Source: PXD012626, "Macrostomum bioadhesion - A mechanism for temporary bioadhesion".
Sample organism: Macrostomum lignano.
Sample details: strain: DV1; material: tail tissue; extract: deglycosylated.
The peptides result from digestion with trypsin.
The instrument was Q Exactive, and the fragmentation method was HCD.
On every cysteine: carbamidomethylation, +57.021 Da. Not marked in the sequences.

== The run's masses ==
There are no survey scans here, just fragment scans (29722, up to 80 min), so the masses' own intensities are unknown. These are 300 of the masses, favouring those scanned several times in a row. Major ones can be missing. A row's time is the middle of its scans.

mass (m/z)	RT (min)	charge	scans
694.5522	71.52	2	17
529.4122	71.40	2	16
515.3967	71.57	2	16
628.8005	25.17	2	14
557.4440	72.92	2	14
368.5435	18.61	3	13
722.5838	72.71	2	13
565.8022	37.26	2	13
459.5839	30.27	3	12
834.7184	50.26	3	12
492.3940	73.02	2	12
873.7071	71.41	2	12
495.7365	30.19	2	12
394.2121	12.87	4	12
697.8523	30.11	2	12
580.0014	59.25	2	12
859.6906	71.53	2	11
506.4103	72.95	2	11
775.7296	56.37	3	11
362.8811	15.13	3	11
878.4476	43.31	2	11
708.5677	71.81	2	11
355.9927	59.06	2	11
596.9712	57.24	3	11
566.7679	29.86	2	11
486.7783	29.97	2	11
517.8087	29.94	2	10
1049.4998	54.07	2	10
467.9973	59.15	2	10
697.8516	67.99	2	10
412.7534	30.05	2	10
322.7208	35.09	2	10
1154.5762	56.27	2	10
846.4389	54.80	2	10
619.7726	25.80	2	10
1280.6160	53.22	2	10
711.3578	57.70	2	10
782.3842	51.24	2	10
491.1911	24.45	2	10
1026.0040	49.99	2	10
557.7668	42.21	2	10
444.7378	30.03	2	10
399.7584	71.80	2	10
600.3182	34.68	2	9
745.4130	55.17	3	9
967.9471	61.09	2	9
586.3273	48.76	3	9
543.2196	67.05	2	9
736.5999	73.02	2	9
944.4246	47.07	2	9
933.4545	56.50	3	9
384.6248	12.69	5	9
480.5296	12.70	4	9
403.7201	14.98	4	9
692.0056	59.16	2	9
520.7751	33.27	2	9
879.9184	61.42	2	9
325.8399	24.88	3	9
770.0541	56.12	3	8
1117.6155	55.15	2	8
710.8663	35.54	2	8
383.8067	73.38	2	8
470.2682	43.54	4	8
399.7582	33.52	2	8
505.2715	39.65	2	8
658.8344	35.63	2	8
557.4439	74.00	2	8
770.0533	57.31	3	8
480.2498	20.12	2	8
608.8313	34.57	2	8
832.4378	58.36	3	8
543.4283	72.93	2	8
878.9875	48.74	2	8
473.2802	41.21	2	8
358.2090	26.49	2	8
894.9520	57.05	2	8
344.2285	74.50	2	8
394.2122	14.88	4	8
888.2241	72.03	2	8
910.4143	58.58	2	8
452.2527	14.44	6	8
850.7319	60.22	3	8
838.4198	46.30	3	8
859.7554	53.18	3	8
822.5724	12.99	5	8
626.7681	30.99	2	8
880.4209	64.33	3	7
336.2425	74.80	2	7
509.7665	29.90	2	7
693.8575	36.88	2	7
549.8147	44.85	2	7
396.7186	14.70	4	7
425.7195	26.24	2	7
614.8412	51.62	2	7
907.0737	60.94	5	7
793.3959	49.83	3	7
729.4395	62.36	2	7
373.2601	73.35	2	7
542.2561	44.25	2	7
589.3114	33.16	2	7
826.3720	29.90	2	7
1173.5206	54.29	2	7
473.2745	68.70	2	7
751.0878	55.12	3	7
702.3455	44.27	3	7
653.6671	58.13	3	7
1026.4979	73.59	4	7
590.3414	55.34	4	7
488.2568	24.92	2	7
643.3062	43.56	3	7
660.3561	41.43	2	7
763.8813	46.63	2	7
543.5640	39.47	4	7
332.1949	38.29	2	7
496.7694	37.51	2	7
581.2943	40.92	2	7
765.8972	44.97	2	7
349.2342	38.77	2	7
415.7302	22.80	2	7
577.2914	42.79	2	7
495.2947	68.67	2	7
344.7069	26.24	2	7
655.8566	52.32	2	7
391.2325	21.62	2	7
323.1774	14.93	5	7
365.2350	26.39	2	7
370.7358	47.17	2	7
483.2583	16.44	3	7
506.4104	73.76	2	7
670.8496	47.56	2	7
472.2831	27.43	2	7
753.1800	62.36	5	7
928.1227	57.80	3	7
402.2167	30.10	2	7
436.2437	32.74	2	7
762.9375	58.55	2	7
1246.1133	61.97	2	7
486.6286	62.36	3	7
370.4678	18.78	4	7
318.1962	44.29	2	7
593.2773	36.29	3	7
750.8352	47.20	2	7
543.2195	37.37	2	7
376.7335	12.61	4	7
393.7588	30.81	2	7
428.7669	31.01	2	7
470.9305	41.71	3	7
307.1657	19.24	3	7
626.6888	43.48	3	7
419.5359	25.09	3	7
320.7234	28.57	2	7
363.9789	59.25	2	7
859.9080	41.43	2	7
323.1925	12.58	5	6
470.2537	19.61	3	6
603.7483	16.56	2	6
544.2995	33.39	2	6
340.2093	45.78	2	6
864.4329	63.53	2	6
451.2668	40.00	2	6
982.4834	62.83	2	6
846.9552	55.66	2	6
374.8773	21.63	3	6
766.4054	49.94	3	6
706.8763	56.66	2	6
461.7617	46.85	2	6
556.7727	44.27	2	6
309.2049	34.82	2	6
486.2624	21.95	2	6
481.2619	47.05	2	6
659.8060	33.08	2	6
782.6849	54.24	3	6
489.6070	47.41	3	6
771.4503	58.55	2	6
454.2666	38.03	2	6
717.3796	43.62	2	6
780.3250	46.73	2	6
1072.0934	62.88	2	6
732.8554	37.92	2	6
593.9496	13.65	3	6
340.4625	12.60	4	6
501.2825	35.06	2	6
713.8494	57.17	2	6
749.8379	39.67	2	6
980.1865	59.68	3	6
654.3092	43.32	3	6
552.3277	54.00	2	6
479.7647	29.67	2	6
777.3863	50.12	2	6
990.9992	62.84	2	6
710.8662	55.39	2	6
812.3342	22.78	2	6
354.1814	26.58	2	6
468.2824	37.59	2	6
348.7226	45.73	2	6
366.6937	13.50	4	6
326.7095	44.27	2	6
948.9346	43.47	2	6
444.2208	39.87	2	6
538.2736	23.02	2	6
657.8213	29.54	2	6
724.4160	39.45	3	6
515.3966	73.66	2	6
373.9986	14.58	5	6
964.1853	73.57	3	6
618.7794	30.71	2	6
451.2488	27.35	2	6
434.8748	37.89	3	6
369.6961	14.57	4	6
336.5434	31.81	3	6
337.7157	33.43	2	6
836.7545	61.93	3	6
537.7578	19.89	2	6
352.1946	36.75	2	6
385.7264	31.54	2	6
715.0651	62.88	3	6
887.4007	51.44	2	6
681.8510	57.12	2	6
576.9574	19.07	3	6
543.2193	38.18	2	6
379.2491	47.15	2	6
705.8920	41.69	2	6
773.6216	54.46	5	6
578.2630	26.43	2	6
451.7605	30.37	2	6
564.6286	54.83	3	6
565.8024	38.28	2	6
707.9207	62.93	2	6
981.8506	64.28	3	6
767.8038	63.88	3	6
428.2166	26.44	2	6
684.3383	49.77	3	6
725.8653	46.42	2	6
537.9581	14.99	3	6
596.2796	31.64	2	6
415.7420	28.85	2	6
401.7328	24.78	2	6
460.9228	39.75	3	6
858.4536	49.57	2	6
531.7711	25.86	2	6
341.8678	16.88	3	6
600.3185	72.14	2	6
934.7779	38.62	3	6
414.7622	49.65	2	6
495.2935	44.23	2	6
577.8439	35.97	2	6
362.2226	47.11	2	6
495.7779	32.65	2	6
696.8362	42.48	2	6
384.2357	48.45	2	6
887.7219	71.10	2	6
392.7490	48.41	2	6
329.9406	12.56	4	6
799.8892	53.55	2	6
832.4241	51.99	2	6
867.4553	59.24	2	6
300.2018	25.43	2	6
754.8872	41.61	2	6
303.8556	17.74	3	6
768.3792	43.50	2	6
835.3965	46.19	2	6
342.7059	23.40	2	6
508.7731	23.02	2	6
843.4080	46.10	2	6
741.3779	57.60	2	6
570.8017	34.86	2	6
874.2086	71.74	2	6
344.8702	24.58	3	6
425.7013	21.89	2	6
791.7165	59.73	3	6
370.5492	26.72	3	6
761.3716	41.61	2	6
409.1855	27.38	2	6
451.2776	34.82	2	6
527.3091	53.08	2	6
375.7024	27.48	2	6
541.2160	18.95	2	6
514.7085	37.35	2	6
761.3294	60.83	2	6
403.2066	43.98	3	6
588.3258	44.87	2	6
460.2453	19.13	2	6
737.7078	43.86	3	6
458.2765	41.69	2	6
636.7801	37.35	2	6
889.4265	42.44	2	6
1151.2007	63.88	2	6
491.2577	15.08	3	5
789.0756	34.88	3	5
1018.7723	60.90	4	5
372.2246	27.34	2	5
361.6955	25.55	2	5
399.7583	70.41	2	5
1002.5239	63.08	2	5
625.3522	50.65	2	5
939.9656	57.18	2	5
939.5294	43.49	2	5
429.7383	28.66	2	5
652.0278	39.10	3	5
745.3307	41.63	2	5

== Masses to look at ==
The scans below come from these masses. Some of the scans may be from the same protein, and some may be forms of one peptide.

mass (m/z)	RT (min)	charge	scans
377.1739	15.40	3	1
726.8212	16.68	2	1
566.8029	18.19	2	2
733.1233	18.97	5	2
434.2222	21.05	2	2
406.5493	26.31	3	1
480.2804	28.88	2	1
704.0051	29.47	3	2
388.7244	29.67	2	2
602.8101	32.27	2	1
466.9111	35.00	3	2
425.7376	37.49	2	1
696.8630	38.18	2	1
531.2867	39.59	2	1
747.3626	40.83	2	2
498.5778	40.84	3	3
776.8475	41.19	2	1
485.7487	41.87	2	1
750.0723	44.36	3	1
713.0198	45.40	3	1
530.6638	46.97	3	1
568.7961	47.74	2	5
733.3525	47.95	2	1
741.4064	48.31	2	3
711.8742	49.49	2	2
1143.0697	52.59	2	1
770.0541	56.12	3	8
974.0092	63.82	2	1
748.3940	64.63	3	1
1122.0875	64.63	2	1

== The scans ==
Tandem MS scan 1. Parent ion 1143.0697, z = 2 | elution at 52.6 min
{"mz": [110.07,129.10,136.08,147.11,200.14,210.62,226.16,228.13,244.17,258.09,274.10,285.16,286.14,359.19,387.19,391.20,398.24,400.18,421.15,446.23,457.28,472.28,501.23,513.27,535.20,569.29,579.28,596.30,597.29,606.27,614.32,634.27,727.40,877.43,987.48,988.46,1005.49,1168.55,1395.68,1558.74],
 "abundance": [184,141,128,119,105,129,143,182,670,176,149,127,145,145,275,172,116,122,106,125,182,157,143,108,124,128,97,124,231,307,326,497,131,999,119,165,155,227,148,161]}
Call: ITDGLNIYNLYQPCYGGVPK (0.98)
Ion assignments: y8+ = 877.43 | y2+ = 244.17 | int(PCYGGV) = 634.27 | b6+ = 614.32 | b4+ = 387.19 | b6-NH3+ = 597.29 | y10+ = 1168.55 | int(LN) = 228.13 | y5+ = 457.28 | int(PC) = 258.09 | int(NIY) = 391.20 | y9-NH3+ = 988.46 | y13+ = 1558.74 | y9+ = 1005.49 | int(TDG) = 274.10 | y12+ = 1395.68 | a4+ = 359.19 | int(DGL) = 286.14 | y2-H2O+ = 226.16 | y1-H2O+ = 129.10 | b7+ = 727.40 | Imm-Y = 136.08 | int(GLN) = 285.16 | int(PCYGG) = 535.20 | b6-H2O+ = 596.30 | int(DGLN) = 400.18 | b9-NH3+ = 987.48 | y1+ = 147.11 | int(GLNI) = 398.24 | int(PCY) = 421.15 | int(LN-CO) = 200.14

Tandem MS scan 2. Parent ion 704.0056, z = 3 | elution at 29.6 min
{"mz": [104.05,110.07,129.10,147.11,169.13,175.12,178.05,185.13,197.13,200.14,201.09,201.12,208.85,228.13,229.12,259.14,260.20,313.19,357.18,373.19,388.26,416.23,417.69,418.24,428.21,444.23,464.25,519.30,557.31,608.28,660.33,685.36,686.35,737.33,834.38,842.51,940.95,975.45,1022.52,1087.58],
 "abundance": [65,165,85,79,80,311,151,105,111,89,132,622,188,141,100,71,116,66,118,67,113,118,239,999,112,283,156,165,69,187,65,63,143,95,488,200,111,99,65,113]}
Call: DLPVLHHSSSTTPESCVSR as its M+1 isotope (0.90)
Ion assignments: a2+ = 201.12 | y7+ = 834.38 | y1+ = 175.12 | y7++ = 417.69 | y5+ = 608.28 | Imm-H = 110.07 | y17++ = 940.95 | b2+ = 229.12 | y6+ = 737.33

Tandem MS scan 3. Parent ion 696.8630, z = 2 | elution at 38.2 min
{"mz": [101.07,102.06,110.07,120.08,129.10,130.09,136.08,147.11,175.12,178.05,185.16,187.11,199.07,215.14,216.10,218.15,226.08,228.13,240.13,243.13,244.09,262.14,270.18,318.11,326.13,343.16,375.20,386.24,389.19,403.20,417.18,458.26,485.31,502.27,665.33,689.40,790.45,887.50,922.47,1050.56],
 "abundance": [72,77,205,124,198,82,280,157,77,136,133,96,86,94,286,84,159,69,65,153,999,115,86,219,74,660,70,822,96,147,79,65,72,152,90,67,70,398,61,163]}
Call: NEVYPTGFVPAAK (0.99)
Ion assignments: b2+ = 244.09 | y4+ = 386.24 | b3+ = 343.16 | y9+ = 887.50 | a2+ = 216.10 | Imm-Y = 136.08 | y1-H2O+ = 129.10 | y10+ = 1050.56 | b2-H2O+ = 226.08 | y1+ = 147.11 | int(PTGFV) = 502.27 | int(PTGF) = 403.20 | Imm-F = 120.08 | y2+ = 218.15 | y1-NH3+ = 130.09 | Imm-E = 102.06 | b3-NH3+ = 326.13 | y5+ = 485.31 | y8+ = 790.45 | y7+ = 689.40 | int(PAA) = 240.13

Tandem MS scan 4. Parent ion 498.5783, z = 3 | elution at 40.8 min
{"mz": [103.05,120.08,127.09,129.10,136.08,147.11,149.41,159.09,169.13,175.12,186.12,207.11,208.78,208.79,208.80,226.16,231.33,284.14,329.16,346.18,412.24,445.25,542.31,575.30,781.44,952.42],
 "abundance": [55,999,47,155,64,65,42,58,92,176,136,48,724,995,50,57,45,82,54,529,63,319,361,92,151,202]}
Call: KPWYFDDPVNGR (0.99)
Ion assignments: Imm-F = 120.08 | y3+ = 346.18 | y5+ = 542.31 | y4+ = 445.25 | b7+ = 952.42 | y1+ = 175.12 | b4+ = 575.30 | int(PW) = 284.14 | Imm-Y = 136.08 | b3+ = 412.24 | Imm-W = 159.09 | b2+ = 226.16 | y3-NH3+ = 329.16

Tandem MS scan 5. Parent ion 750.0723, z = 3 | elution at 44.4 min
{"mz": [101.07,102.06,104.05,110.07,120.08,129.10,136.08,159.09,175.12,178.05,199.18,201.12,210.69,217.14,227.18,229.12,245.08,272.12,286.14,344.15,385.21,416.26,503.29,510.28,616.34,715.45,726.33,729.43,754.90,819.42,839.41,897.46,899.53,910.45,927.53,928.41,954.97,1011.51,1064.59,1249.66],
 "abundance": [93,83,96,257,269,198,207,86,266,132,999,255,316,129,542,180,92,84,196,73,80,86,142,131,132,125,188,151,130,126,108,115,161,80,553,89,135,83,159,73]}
Call: LIIDGVEASTGQHPDLVSLQR (0.99)
Ion assignments: a2+ = 199.18 | y8+ = 927.53 | b2+ = 227.18 | y1+ = 175.12 | Imm-H = 110.07 | int(SL) = 201.12 | int(IDG) = 286.14 | int(ID) = 229.12 | y9+ = 1064.59 | y4+ = 503.29 | y18++ = 954.97 | y14++ = 754.90 | y15++ = 819.42 | y6+ = 715.45 | y17++ = 897.46 | Imm-Q = 101.07 | y3+ = 416.26 | int(DGV) = 272.12 | y19++ = 1011.51 | Imm-E = 102.06 | int(IDGV) = 385.21 | y11+ = 1249.66

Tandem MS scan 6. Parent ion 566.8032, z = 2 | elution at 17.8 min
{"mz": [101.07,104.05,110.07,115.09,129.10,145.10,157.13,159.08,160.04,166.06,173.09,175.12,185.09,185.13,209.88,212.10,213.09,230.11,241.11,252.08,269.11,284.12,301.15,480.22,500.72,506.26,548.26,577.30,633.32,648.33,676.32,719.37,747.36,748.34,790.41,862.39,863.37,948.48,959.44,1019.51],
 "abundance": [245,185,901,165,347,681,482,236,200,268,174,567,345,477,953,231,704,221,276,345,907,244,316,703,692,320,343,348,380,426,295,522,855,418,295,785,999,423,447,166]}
Call: IASAAAAASGGSAK (0.99)
Ion assignments: y9+ = 719.37 | a2+ = 157.13 | b2+ = 185.13 | y8+ = 648.33 | y12+ = 948.48 | y7+ = 577.30 | y1-H2O+ = 129.10 | y6+ = 506.26 | y10+ = 790.41 | y13+ = 1019.51

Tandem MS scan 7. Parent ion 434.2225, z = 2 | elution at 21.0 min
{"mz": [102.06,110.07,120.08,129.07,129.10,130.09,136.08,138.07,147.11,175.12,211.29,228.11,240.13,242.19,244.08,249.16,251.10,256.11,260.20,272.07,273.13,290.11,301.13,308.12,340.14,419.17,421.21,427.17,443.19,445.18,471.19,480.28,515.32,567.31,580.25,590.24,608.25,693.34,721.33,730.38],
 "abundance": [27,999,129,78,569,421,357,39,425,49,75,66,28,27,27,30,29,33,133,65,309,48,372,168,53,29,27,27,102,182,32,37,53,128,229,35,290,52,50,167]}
Call: HYSGYLK (0.99)
Ion assignments: Imm-H = 110.07 | y1-H2O+ = 129.10 | y1+ = 147.11 | y1-NH3+ = 130.09 | b2+ = 301.13 | Imm-Y = 136.08 | a2+ = 273.13 | b5+ = 608.25 | a5+ = 580.25 | b4+ = 445.18 | int(YSG) = 308.12 | y6+ = 730.38 | y2+ = 260.20 | y5+ = 567.31 | a6+ = 693.34 | b6+ = 721.33 | int(YSG-H2O) = 290.11 | y4+ = 480.28 | b5-H2O+ = 590.24 | int(YSGY) = 471.19 | int(YS) = 251.10 | int(SGYL) = 421.21 | b4-H2O+ = 427.17 | y2-H2O+ = 242.19

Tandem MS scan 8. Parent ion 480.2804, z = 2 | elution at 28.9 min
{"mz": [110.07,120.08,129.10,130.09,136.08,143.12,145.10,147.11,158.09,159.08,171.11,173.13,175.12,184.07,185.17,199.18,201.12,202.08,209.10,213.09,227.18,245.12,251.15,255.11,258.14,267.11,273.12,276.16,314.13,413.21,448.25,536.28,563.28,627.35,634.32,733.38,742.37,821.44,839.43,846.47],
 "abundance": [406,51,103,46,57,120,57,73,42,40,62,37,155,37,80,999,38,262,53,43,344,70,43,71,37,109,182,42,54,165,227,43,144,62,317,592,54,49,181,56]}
Call: LIVADSVSR (0.99)
Ion assignments: a2+ = 199.18 | y7+ = 733.38 | b2+ = 227.18 | y6+ = 634.32 | y4+ = 448.25 | y1+ = 175.12 | y5+ = 563.28 | int(VA-CO) = 143.12 | y2-NH3+ = 245.12 | int(VA) = 171.11 | y8+ = 846.47 | y1-NH3+ = 158.09

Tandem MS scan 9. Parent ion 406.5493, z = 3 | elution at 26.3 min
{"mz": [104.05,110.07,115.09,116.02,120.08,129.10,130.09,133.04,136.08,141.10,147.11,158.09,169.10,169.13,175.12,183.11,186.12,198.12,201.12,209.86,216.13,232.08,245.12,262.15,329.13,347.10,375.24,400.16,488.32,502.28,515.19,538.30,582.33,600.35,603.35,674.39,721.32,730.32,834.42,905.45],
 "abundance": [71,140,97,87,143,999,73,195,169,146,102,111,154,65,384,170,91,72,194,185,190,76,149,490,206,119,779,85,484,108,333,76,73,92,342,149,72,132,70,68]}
Call: SKPACADLLSR (0.95)
Ion assignments: y3+ = 375.24 | y2+ = 262.15 | y4+ = 488.32 | y1+ = 175.12 | y5+ = 603.35 | int(PACAD) = 515.19 | int(PAC) = 329.13 | Imm-C(cam) = 133.04 | int(LS) = 201.12 | b2+ = 216.13 | int(LS-H2O) = 183.11 | int(PA) = 169.10 | y6+ = 674.39 | y2-NH3+ = 245.12 | int(PA-CO) = 141.10 | b7+ = 730.32 | int(CAD) = 347.10 | y1-NH3+ = 158.09 | int(PACA) = 400.16 | int(AC) = 232.08 | b2-H2O+ = 198.12 | y7+ = 834.42 | y8+ = 905.45

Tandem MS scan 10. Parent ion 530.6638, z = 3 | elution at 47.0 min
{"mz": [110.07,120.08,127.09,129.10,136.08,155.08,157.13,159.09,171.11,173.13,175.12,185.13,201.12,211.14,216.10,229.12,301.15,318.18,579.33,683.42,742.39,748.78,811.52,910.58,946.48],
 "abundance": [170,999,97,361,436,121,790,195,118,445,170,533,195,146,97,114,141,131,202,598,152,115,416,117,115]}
Call: ALLDGPLVKPIGLGAR (0.90)
Ion assignments: a2+ = 157.13 | y7+ = 683.42 | b2+ = 185.13 | y8+ = 811.52 | y1+ = 175.12 | y9+ = 910.58

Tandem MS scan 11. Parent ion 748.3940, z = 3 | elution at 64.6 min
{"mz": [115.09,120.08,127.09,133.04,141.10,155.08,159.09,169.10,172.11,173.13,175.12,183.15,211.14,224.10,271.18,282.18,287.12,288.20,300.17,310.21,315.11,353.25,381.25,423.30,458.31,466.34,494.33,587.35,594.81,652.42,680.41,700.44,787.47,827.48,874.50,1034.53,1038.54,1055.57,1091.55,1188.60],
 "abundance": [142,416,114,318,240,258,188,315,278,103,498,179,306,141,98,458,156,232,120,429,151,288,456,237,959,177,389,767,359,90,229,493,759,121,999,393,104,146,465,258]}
Call: APLVLWFNGGPGCSSLEGLLR (0.99)
Ion assignments: y8+ = 874.50 | y4+ = 458.31 | y5+ = 587.35 | y7+ = 787.47 | y1+ = 175.12 | y6+ = 700.44 | y10+ = 1091.55 | b3+ = 282.18 | b4+ = 381.25 | int(PLV) = 310.21 | Imm-F = 120.08 | y9+ = 1034.53 | b5+ = 494.33 | y11++ = 594.81 | Imm-C(cam) = 133.04 | b2+ = 169.10 | int(PL) = 211.14 | a4+ = 353.25 | y11+ = 1188.60 | int(GP) = 155.08 | a2+ = 141.10 | int(PLVL) = 423.30 | y2+ = 288.20 | b6+ = 680.41 | Imm-W = 159.09 | int(PL-CO) = 183.15 | a5+ = 466.34 | int(PGC) = 315.11 | b10+ = 1055.57 | b7+ = 827.48 | int(LW) = 300.17 | int(GP-CO) = 127.09 | b10-NH3+ = 1038.54 | y2-NH3+ = 271.18 | a6+ = 652.42

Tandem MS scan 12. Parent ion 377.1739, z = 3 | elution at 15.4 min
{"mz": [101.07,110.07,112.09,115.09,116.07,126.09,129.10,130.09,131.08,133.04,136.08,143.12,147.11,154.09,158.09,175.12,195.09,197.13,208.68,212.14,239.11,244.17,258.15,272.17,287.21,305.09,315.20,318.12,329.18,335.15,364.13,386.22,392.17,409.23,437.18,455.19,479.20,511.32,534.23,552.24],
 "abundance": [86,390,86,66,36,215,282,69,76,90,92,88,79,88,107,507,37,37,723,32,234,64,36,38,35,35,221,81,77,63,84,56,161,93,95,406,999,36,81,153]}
Call: THTDPVSGCR (0.99)
Ion assignments: y4+ = 479.20 | y1+ = 175.12 | b4+ = 455.19 | Imm-H = 110.07 | b2+ = 239.11 | y3+ = 392.17 | b5+ = 552.24 | y1-NH3+ = 158.09 | b4-H2O+ = 437.18 | Imm-C(cam) = 133.04 | Imm-R-NH3 = 112.09 | b5-H2O+ = 534.23 | y2-NH3+ = 318.12 | y2+ = 335.15 | int(PV) = 197.13 | int(SGC) = 305.09

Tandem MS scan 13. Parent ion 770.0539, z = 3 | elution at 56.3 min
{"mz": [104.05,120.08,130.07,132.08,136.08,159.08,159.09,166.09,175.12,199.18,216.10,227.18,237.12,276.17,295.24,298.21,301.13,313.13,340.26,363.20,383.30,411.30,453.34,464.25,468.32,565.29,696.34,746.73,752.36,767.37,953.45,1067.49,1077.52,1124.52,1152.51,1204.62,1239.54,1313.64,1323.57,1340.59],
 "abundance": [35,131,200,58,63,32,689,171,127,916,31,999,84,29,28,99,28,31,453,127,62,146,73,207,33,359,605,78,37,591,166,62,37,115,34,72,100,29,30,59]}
Call: no peptide assigned

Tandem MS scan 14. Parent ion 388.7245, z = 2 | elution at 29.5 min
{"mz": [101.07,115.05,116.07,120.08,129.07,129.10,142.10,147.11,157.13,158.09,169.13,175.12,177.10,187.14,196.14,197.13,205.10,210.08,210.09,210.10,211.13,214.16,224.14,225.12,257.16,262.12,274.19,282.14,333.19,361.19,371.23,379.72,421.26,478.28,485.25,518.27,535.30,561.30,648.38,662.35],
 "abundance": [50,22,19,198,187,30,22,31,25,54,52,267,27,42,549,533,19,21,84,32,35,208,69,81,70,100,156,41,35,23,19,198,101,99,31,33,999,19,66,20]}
Call: QIGGFVR (0.99)
Ion assignments: y5+ = 535.30 | y1+ = 175.12 | a2+ = 214.16 | Imm-F = 120.08 | precursor-H2O++ = 379.72 | y2+ = 274.19 | y3+ = 421.26 | int(GGF) = 262.12 | y4+ = 478.28 | b2-NH3+ = 225.12 | y2-NH3+ = 257.16 | b2-H2O+ = 224.14 | y6+ = 648.38 | y1-NH3+ = 158.09 | a1+ = 101.07 | b3-NH3+ = 282.14 | y5-NH3+ = 518.27 | b5-H2O+ = 485.25 | int(GF-CO) = 177.10 | int(GGFV) = 361.19 | int(GG) = 115.05 | int(GF) = 205.10

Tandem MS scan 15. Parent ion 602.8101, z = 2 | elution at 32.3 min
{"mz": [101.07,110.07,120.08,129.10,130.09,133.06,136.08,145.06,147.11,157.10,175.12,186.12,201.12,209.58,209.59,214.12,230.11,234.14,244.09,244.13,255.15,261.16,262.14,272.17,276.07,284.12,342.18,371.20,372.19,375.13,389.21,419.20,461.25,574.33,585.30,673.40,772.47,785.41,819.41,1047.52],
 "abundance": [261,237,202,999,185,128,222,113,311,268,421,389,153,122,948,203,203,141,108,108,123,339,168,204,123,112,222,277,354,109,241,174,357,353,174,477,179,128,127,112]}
Call: GVDCVVLGTQR as its M+1 isotope (0.90)
Ion assignments: a2+ = 129.10 | y6+ = 673.40 | y1+ = 175.12 | y4+ = 461.25 | y5+ = 574.33 | b2+ = 157.10 | Imm-Q = 101.07 | y7+ = 772.47 | y9+ = 1047.52 | int(VDC) = 375.13 | a3+ = 244.13

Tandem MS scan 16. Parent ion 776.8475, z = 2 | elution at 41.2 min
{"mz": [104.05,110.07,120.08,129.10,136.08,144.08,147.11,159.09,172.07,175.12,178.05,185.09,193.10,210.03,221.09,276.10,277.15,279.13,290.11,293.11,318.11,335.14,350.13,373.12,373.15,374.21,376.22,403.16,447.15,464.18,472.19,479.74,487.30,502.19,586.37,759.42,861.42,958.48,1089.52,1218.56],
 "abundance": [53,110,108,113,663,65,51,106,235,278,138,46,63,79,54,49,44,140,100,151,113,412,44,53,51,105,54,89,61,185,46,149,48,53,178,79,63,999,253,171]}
Call: NGYEMPCDVLAQR (0.99)
Ion assignments: y8+ = 958.48 | Imm-Y = 136.08 | b3+ = 335.14 | y1+ = 175.12 | y9+ = 1089.52 | b2+ = 172.07 | b4+ = 464.18 | y5+ = 586.37 | y10+ = 1218.56 | int(YE) = 293.11 | y8++ = 479.74 | b3-NH3+ = 318.11 | y3+ = 374.21 | a2+ = 144.08 | int(GY-CO) = 193.10 | y7+ = 861.42 | b4-NH3+ = 447.15 | int(GY) = 221.09 | int(PCD) = 373.12 | Imm-M = 104.05 | y4+ = 487.30 | int(PCDV) = 472.19 | int(GYE) = 350.13

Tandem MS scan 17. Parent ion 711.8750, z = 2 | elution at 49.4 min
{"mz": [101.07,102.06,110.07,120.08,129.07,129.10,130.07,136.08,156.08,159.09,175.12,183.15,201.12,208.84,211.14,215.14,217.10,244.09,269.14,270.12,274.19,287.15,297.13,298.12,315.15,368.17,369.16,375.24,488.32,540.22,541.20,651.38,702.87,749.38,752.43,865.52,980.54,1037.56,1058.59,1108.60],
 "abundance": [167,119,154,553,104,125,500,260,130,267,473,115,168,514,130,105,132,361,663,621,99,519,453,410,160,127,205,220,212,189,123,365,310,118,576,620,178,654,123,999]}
Call: QWAGN[Deamidated]LTYLTVR (0.99)
Ion assignments: y10+ = 1108.60 | y9+ = 1037.56 | y7+ = 865.52 | y6+ = 752.43 | a2+ = 287.15 | y1+ = 175.12 | b2-H2O+ = 297.13 | b2-NH3+ = 298.12 | y5+ = 651.38 | int(AGN[Deamidated]) = 244.09 | precursor-H2O++ = 702.87 | Imm-W = 159.09 | Imm-Y = 136.08 | y3+ = 375.24 | y4+ = 488.32 | b3-NH3+ = 369.16 | b5-H2O+ = 540.22 | y8+ = 980.54 | int(TV) = 201.12 | a1+ = 101.07 | b2+ = 315.15 | b3-H2O+ = 368.17 | b5-NH3+ = 541.20 | int(LT) = 215.14 | int(AG) = 129.07 | y2+ = 274.19

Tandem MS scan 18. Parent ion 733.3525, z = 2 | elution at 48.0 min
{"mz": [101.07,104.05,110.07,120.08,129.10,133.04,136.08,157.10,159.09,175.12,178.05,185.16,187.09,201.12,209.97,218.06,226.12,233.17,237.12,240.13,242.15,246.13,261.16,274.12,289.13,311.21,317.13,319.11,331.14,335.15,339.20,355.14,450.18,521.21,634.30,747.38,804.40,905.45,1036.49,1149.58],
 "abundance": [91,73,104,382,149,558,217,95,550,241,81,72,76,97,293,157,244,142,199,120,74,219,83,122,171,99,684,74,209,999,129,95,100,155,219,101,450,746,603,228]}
Call: VGCLMTGLLADCR (0.99)
Ion assignments: y2+ = 335.15 | y8+ = 905.45 | b3+ = 317.13 | y9+ = 1036.49 | Imm-C(cam) = 133.04 | y7+ = 804.40 | y1+ = 175.12 | y10+ = 1149.58 | y5+ = 634.30 | int(CL-CO) = 246.13 | int(GCL) = 331.14 | a3+ = 289.13 | int(GC) = 218.06 | y4+ = 521.21 | a2+ = 129.10 | int(CL) = 274.12 | y6+ = 747.38 | y3+ = 450.18 | b2+ = 157.10 | Imm-M = 104.05

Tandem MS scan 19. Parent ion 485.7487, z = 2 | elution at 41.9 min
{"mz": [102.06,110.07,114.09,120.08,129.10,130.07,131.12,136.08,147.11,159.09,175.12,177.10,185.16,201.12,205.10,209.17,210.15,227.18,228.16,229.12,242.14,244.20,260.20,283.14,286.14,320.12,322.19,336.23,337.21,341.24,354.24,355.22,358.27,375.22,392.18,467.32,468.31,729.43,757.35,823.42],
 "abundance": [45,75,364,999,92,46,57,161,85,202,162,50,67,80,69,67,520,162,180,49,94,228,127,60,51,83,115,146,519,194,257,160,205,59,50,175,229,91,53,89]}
Call: FGDLYDLK (0.99)
Ion assignments: Imm-F = 120.08 | Imm-Y = 136.08 | y2+ = 260.20 | y1-H2O+ = 129.10 | y7+ = 823.42 | y1+ = 147.11 | b3+ = 320.12 | b2+ = 205.10 | y3+ = 375.22 | int(GDL) = 286.14 | a2+ = 177.10 | int(DLY) = 392.18

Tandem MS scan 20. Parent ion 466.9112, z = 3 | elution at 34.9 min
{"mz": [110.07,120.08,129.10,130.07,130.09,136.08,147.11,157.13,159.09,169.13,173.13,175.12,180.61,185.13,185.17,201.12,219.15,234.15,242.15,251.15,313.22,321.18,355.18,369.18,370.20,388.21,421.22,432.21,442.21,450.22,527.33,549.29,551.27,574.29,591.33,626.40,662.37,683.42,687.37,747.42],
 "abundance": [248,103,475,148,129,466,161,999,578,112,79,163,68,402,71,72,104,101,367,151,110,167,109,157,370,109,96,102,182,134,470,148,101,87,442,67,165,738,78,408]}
Call: HLHYWLVESSK (0.99)
Ion assignments: Imm-W = 159.09 | y1-H2O+ = 129.10 | Imm-Y = 136.08 | b3-H2O+ = 370.20 | Imm-H = 110.07 | y3+ = 321.18 | y6+ = 662.37 | y1+ = 147.11 | b5++ = 369.18 | b2+ = 251.15 | y5+ = 549.29 | y4+ = 450.22 | y1-NH3+ = 130.09 | b3+ = 388.21 | y4-H2O+ = 432.21 | y2+ = 234.15 | b4+ = 551.27 | b9-H2O++ = 574.29
Probable co-eluting peptide: ALGVGLVM[Oxidation]R, 2+, precursor 466.27. Ions: y1+ = 175.12 | b2+ = 185.13 | b3+ = 242.15 | y3+ = 421.22 | y5+ = 591.33 | y7+ = 747.42

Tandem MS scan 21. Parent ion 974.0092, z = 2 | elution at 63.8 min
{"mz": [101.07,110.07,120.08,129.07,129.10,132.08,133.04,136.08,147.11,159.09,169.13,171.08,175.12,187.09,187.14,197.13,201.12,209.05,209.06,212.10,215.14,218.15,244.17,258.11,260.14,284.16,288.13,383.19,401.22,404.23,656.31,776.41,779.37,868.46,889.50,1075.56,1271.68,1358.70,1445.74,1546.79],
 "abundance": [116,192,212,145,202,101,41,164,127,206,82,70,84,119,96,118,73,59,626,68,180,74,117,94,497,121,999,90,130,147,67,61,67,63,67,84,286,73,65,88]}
Call: TWITSSPVADLCLVWAK (0.99)
Ion assignments: b2+ = 288.13 | a2+ = 260.14 | y11+ = 1271.68 | Imm-W = 159.09 | y1-H2O+ = 129.10 | int(IT) = 215.14 | y3+ = 404.23 | b3+ = 401.22 | y1+ = 147.11 | int(SPV) = 284.16 | int(PV) = 197.13 | int(IT-CO) = 187.14 | int(PVAD) = 383.19 | y14+ = 1546.79 | y9+ = 1075.56 | int(PV-CO) = 169.13 | y2+ = 218.15 | y2-NH3+ = 201.12 | y12+ = 1358.70 | y7+ = 889.50 | int(PVADLC) = 656.31 | y13+ = 1445.74 | y6+ = 776.41 | Imm-C(cam) = 133.04

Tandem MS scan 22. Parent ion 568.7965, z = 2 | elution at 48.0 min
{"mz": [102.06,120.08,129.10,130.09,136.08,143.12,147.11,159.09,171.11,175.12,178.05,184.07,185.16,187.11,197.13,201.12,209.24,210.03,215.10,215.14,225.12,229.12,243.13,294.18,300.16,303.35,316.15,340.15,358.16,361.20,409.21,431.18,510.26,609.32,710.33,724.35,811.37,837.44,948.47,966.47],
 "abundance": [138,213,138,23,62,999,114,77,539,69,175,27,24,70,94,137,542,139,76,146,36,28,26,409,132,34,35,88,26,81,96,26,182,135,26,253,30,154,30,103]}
Call: unknown

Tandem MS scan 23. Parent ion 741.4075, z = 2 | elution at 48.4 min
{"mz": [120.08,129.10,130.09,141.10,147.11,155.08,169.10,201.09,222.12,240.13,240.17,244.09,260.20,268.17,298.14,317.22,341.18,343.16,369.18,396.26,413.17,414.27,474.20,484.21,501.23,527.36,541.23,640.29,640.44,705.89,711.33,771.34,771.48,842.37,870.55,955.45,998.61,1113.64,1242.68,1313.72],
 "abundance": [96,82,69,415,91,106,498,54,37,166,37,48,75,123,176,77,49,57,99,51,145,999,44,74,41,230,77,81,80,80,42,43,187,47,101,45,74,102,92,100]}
Call: APAEDQVMILPGLK (0.99)
Ion assignments: y4+ = 414.27 | b2+ = 169.10 | a2+ = 141.10 | y5+ = 527.36 | y7+ = 771.48 | int(PAE) = 298.14 | b3+ = 240.13 | int(PAED) = 413.17 | int(LPG) = 268.17 | int(PG) = 155.08 | y10+ = 1113.64 | y8+ = 870.55 | y12+ = 1313.72 | b4+ = 369.18 | y11+ = 1242.68 | y1+ = 147.11 | y1-H2O+ = 129.10 | int(PAEDQV) = 640.29 | y6+ = 640.44 | y13++ = 705.89 | int(PAEDQ) = 541.23 | y3+ = 317.22 | y2+ = 260.20 | b5+ = 484.21 | y9+ = 998.61 | y1-NH3+ = 130.09 | int(DQV) = 343.16 | int(AE) = 201.09 | y4-H2O+ = 396.26 | a4+ = 341.18 | int(DQ) = 244.09 | b8+ = 842.37 | b9+ = 955.45 | int(DQVM) = 474.20 | b7+ = 711.33 | b3-H2O+ = 222.12

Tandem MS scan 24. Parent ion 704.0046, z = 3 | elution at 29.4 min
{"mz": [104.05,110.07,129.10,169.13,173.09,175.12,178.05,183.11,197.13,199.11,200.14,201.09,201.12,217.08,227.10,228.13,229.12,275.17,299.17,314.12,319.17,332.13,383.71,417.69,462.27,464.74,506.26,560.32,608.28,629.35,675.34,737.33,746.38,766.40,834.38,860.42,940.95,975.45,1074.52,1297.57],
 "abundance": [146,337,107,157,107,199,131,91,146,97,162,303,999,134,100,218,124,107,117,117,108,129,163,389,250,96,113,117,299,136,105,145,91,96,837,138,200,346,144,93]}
Call: DLPVLHHSSSTTPESCVSR as its M+1 isotope (0.90)
Ion assignments: a2+ = 201.12 | y7+ = 834.38 | y7++ = 417.69 | Imm-H = 110.07 | y5+ = 608.28 | y17++ = 940.95 | y1+ = 175.12 | int(PV-CO) = 169.13 | int(PV) = 197.13 | y6+ = 737.33 | int(ES) = 217.08 | b2+ = 229.12 | int(PE) = 227.10 | int(TP) = 199.11 | y12+ = 1297.57

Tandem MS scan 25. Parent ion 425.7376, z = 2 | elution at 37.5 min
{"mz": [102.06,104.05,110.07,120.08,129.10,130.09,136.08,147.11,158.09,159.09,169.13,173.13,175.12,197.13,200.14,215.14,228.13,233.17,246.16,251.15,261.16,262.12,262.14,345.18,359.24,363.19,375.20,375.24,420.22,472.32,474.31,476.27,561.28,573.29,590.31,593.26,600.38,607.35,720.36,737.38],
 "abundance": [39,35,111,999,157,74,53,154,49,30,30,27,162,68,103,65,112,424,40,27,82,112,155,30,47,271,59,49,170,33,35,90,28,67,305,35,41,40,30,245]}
Call: LFNLTDK (0.99)
Ion assignments: Imm-F = 120.08 | a2+ = 233.17 | y5+ = 590.31 | y3+ = 363.19 | y6+ = 737.38 | y1-H2O+ = 129.10 | y2+ = 262.14 | y1+ = 147.11 | int(NL) = 228.13 | int(FN) = 262.12 | int(NL-CO) = 200.14 | y4+ = 476.27 | b2+ = 261.16 | y1-NH3+ = 130.09 | int(LT-H2O) = 197.13 | y5-NH3+ = 573.29 | int(LT) = 215.14 | b3+ = 375.20 | y3-H2O+ = 345.18 | y6-NH3+ = 720.36

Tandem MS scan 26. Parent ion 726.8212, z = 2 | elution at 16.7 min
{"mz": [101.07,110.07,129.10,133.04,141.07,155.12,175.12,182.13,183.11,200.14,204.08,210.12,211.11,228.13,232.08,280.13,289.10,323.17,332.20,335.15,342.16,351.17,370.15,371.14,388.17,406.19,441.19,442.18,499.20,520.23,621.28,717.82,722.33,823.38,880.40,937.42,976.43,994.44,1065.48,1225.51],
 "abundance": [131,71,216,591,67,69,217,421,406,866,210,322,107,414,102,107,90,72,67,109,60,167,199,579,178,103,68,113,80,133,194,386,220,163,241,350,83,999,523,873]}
Call: QVCAGGGTTTNACR (0.99)
Ion assignments: y10+ = 994.44 | y12+ = 1225.51 | a2+ = 200.14 | Imm-C(cam) = 133.04 | b3-NH3+ = 371.14 | y11+ = 1065.48 | b2+ = 228.13 | precursor-H2O++ = 717.82 | y9+ = 937.42 | b2-H2O+ = 210.12 | y8+ = 880.40 | y6+ = 722.33 | y1+ = 175.12 | int(CA-CO) = 204.08 | b3-H2O+ = 370.15 | y5+ = 621.28 | b3+ = 388.17 | y7+ = 823.38 | y4+ = 520.23 | a1+ = 101.07 | b4-NH3+ = 442.18 | y2+ = 335.15 | b2-NH3+ = 211.11 | y3+ = 406.19 | int(CA) = 232.08 | int(CAG) = 289.10 | y10-H2O+ = 976.43 | b5-NH3+ = 499.20 | b4-H2O+ = 441.19

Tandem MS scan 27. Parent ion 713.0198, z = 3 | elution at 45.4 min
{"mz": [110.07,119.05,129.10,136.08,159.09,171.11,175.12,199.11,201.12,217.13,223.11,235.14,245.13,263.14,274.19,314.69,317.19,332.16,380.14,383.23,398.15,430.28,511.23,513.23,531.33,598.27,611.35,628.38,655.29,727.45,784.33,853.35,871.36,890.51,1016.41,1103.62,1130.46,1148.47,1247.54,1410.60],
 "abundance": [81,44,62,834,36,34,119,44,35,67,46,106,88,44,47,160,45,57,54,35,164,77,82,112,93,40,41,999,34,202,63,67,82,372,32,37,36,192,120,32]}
Call: EMHISGESYGGVYVPTLAAR (0.99)
Ion assignments: y6+ = 628.38 | Imm-Y = 136.08 | y8+ = 890.51 | y7+ = 727.45 | b11+ = 1148.47 | b3+ = 398.15 | y6++ = 314.69 | b12+ = 1247.54 | y1+ = 175.12 | int(VY-CO) = 235.14 | y5+ = 531.33 | b4+ = 511.23 | b8+ = 871.36 | Imm-H = 110.07 | y4+ = 430.28 | b8-H2O+ = 853.35 | b7+ = 784.33 | b3-H2O+ = 380.14 | y3+ = 317.19 | int(VY) = 263.14 | int(PT) = 199.11 | y6-NH3+ = 611.35 | b5+ = 598.27 | y11+ = 1103.62 | b11-H2O+ = 1130.46 | int(PTLA) = 383.23 | int(IS) = 201.12 | int(PT-CO) = 171.11 | b6+ = 655.29 | b13+ = 1410.60 | b9-H2O+ = 1016.41

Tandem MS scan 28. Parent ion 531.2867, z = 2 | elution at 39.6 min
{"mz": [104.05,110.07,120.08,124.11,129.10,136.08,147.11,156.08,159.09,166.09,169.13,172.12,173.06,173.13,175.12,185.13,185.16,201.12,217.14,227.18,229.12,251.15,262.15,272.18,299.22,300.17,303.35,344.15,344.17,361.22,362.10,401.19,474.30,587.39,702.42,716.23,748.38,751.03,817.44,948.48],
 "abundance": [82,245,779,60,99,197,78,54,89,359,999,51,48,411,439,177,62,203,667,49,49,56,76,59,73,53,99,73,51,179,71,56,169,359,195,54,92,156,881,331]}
Call: IMDDLIVSR (0.99)
Ion assignments: y7+ = 817.44 | a2+ = 217.14 | y1+ = 175.12 | y5+ = 587.39 | y8+ = 948.48 | int(DL-CO) = 201.12 | y6+ = 702.42 | y3+ = 361.22 | y4+ = 474.30 | Imm-M = 104.05 | y2+ = 262.15 | int(DDL) = 344.15 | int(MDD) = 362.10 | int(DL) = 229.12 | int(LI) = 227.18

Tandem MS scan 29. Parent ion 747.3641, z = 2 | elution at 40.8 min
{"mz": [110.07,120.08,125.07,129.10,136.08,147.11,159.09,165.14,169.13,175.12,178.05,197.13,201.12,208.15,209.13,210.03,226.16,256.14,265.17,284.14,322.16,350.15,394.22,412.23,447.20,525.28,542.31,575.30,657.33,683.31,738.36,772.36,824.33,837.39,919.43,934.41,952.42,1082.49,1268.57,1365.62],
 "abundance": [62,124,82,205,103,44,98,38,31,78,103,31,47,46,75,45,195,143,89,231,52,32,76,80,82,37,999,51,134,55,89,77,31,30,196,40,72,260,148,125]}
The same neutral mass as scan 4, at another charge and at about the same time. The peaks in common include that scan's b2+, b3+, b4+, b7+, y1+ and y5+.
Call: KPWYFDDPVNGR (0.99)
Ion assignments: y5+ = 542.31 | y9+ = 1082.49 | int(PW) = 284.14 | y8+ = 919.43 | b2+ = 226.16 | y10+ = 1268.57 | int(PW-CO) = 256.14 | y6+ = 657.33 | y11+ = 1365.62 | Imm-F = 120.08 | Imm-Y = 136.08 | Imm-W = 159.09 | precursor-H2O++ = 738.36 | int(PWY) = 447.20 | b3+ = 412.23 | y1+ = 175.12 | y7+ = 772.36 | b3-H2O+ = 394.22 | b2-NH3+ = 209.13 | b7+ = 952.42 | y11++ = 683.31 | int(WY-CO) = 322.16 | b4+ = 575.30 | b2-H2O+ = 208.15 | b7-H2O+ = 934.41 | y5-NH3+ = 525.28 | int(WY) = 350.15 | int(PV-CO) = 169.13 | int(PV) = 197.13 | int(PWYFDD) = 824.33 | b6+ = 837.39

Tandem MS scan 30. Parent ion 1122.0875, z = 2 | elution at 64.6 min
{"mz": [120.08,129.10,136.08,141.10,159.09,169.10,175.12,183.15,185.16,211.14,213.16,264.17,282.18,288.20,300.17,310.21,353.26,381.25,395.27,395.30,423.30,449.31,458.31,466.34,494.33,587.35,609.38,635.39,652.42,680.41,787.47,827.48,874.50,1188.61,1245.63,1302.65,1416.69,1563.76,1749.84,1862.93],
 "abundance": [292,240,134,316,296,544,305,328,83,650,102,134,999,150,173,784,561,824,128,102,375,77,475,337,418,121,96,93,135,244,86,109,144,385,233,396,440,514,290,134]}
The same neutral mass as scan 11, at another charge and at about the same time. Recurring here: scan 11's b7+, y1+, y2+, y4+, y5+, y7+, y8+ and y11+.
Call: APLVLWFNGGPGCSSLEGLLR (0.99)
Ion assignments: b3+ = 282.18 | b4+ = 381.25 | int(PLV) = 310.21 | int(PL) = 211.14 | a4+ = 353.26 | b2+ = 169.10 | y15+ = 1563.76 | y4+ = 458.31 | y14+ = 1416.69 | b5+ = 494.33 | y13+ = 1302.65 | y11+ = 1188.61 | int(PLVL) = 423.30 | a5+ = 466.34 | int(PL-CO) = 183.15 | a2+ = 141.10 | y1+ = 175.12 | Imm-W = 159.09 | Imm-F = 120.08 | y16+ = 1749.84 | b6+ = 680.41 | y12+ = 1245.63 | int(LW) = 300.17 | y2+ = 288.20 | y8+ = 874.50 | a6+ = 652.42 | b3-H2O+ = 264.17 | y17+ = 1862.93 | y5+ = 587.35 | b7+ = 827.48 | int(LV) = 213.16 | int(PLVLW) = 609.38 | y7+ = 787.47 | int(LV-CO) = 185.16

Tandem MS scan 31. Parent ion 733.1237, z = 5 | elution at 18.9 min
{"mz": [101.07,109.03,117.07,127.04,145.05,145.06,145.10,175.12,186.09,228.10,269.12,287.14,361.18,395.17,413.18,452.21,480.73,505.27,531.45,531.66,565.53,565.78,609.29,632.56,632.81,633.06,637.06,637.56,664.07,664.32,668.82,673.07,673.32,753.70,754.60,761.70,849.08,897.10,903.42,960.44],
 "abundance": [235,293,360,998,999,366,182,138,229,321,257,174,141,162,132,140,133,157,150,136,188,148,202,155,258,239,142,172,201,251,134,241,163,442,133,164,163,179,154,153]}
Call: unidentified

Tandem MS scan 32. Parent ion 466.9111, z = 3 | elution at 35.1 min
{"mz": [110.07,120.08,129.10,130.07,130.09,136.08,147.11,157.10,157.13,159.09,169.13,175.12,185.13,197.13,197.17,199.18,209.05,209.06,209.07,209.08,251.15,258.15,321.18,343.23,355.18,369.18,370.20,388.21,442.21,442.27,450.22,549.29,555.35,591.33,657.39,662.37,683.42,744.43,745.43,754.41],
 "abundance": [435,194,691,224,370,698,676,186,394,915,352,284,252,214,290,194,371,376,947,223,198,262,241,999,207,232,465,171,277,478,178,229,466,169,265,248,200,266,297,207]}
The same precursor as scan 20 and at about the same time. The peaks in common include that scan's b2+, b3+, b5++, y1+, y3+, y4+, y5+ and y6+.
Call: HLHYWLVESSK (0.99)
Ion assignments: Imm-W = 159.09 | Imm-Y = 136.08 | y1-H2O+ = 129.10 | y1+ = 147.11 | b3-H2O+ = 370.20 | Imm-H = 110.07 | y1-NH3+ = 130.09 | y6+ = 662.37 | y3+ = 321.18 | b5++ = 369.18 | y5+ = 549.29 | b2+ = 251.15 | y4+ = 450.22 | b3+ = 388.21
Probable co-eluting peptide: KEALLPSGSGLPVK, 3+, precursor 465.95. Ions: b2+ = 258.15 | y3+ = 343.23 | b4+ = 442.27 | b5+ = 555.35 | y7+ = 657.39 | y8+ = 744.43

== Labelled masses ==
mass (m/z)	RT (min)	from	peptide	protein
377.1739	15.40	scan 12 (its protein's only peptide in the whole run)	THTDPVSGCR	Uncharacterized protein (A0A267G0D0) (rests on one peptide)
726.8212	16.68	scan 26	QVCAGGGTTTNACR	Peptidase S1 domain-containing protein (A0A1I8GT16)
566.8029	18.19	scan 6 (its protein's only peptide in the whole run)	IASAAAAASGGSAK	Pyridoxal phosphate homeostasis protein (A0A1I8HVV2) (rests on one peptide)
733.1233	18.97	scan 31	unknown	-
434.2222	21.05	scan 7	HYSGYLK	Carboxypeptidase (A0A1I8H396)
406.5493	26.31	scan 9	SKPACADLLSR	Carboxypeptidase (A0A1I8H396)
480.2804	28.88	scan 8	LIVADSVSR	Proteasome subunit alpha type (A0A1I8IQN0)
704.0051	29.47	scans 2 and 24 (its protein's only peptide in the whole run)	DLPVLHHSSSTTPESCVSR as its M+1 isotope	WSC domain-containing protein (A0A267ESG6) (rests on one peptide)
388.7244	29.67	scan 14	QIGGFVR	Carboxypeptidase (A0A1I8H396)
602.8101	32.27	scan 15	GVDCVVLGTQR as its M+1 isotope	Proteasome subunit alpha type (A0A1I8IQN0)
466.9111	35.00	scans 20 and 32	HLHYWLVESSK	Carboxypeptidase (A0A1I8H396)
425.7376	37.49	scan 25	LFNLTDK	Proteasome subunit alpha type (A0A1I8IQN0)
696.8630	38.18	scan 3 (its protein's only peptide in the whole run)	NEVYPTGFVPAAK	WSC domain-containing protein (A0A267ESG6) (rests on one peptide)
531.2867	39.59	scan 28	IMDDLIVSR	Aminomethyltransferase, mitochondrial (A0A1I8IRT3)
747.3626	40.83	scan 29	KPWYFDDPVNGR	Carboxypeptidase (A0A1I8H396)
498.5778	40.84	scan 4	KPWYFDDPVNGR	Carboxypeptidase (A0A1I8H396)
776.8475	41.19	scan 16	NGYEMPCDVLAQR	Proteasome subunit alpha type (A0A1I8IQN0)
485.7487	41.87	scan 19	FGDLYDLK	calcium/calmodulin-dependent protein kinase (A0A267F019)
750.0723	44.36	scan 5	LIIDGVEASTGQHPDLVSLQR	Peptidase S1 domain-containing protein (A0A1I8GT16)
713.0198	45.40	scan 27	EMHISGESYGGVYVPTLAAR	Carboxypeptidase (A0A1I8H396)
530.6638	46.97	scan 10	ALLDGPLVKPIGLGAR	Aminomethyltransferase, mitochondrial (A0A1I8IRT3)
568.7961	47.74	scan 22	unknown	-
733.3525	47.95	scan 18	VGCLMTGLLADCR	Proteasome subunit alpha type (A0A1I8IQN0)
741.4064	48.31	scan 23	APAEDQVMILPGLK	Carboxypeptidase (A0A1I8H396)
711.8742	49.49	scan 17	QWAGN[Deamidated]LTYLTVR	Carboxypeptidase (A0A1I8H396)
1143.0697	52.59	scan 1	ITDGLNIYNLYQPCYGGVPK	Carboxypeptidase (A0A1I8H396)
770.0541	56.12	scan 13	unknown	-
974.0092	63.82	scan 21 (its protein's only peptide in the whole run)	TWITSSPVADLCLVWAK	glutaryl-CoA dehydrogenase (ETF) (A0A267G0B9) (rests on one peptide)
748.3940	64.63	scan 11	APLVLWFNGGPGCSSLEGLLR	Carboxypeptidase (A0A1I8H396)
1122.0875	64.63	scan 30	APLVLWFNGGPGCSSLEGLLR	Carboxypeptidase (A0A1I8H396)

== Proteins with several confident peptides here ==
- Scans 1, 4, 7, 9, 11, 14, 17, 20, 23, 27, 29, 30 and 32: 10 peptides of Carboxypeptidase (A0A1I8H396). These scans cover residues 24-37, 44-50, 56-66, 72-92, 166-185, 251-261, 265-284 and 451-481 of its 508 residues.
- Scans 2, 3 and 24: 2 peptides of WSC domain-containing protein (BOX15_Mlig001756g3, A0A267ESG6). These scans cover residues 37-55 and 107-119 of its 213 residues.
- Scans 5 and 26: 2 peptides of Peptidase S1 domain-containing protein (A0A1I8GT16). These scans cover residues 19-39 and 194-207 of its 259 residues.
- Scans 8, 15, 16, 18 and 25: 5 peptides of Proteasome subunit alpha type (A0A1I8IQN0). These scans cover residues 44-54, 60-88 and 105-117 of its 247 residues.
- Scans 10 and 28: 2 peptides of Aminomethyltransferase, mitochondrial (A0A1I8IRT3). These scans cover residues 210-218 and 331-346 of its 532 residues.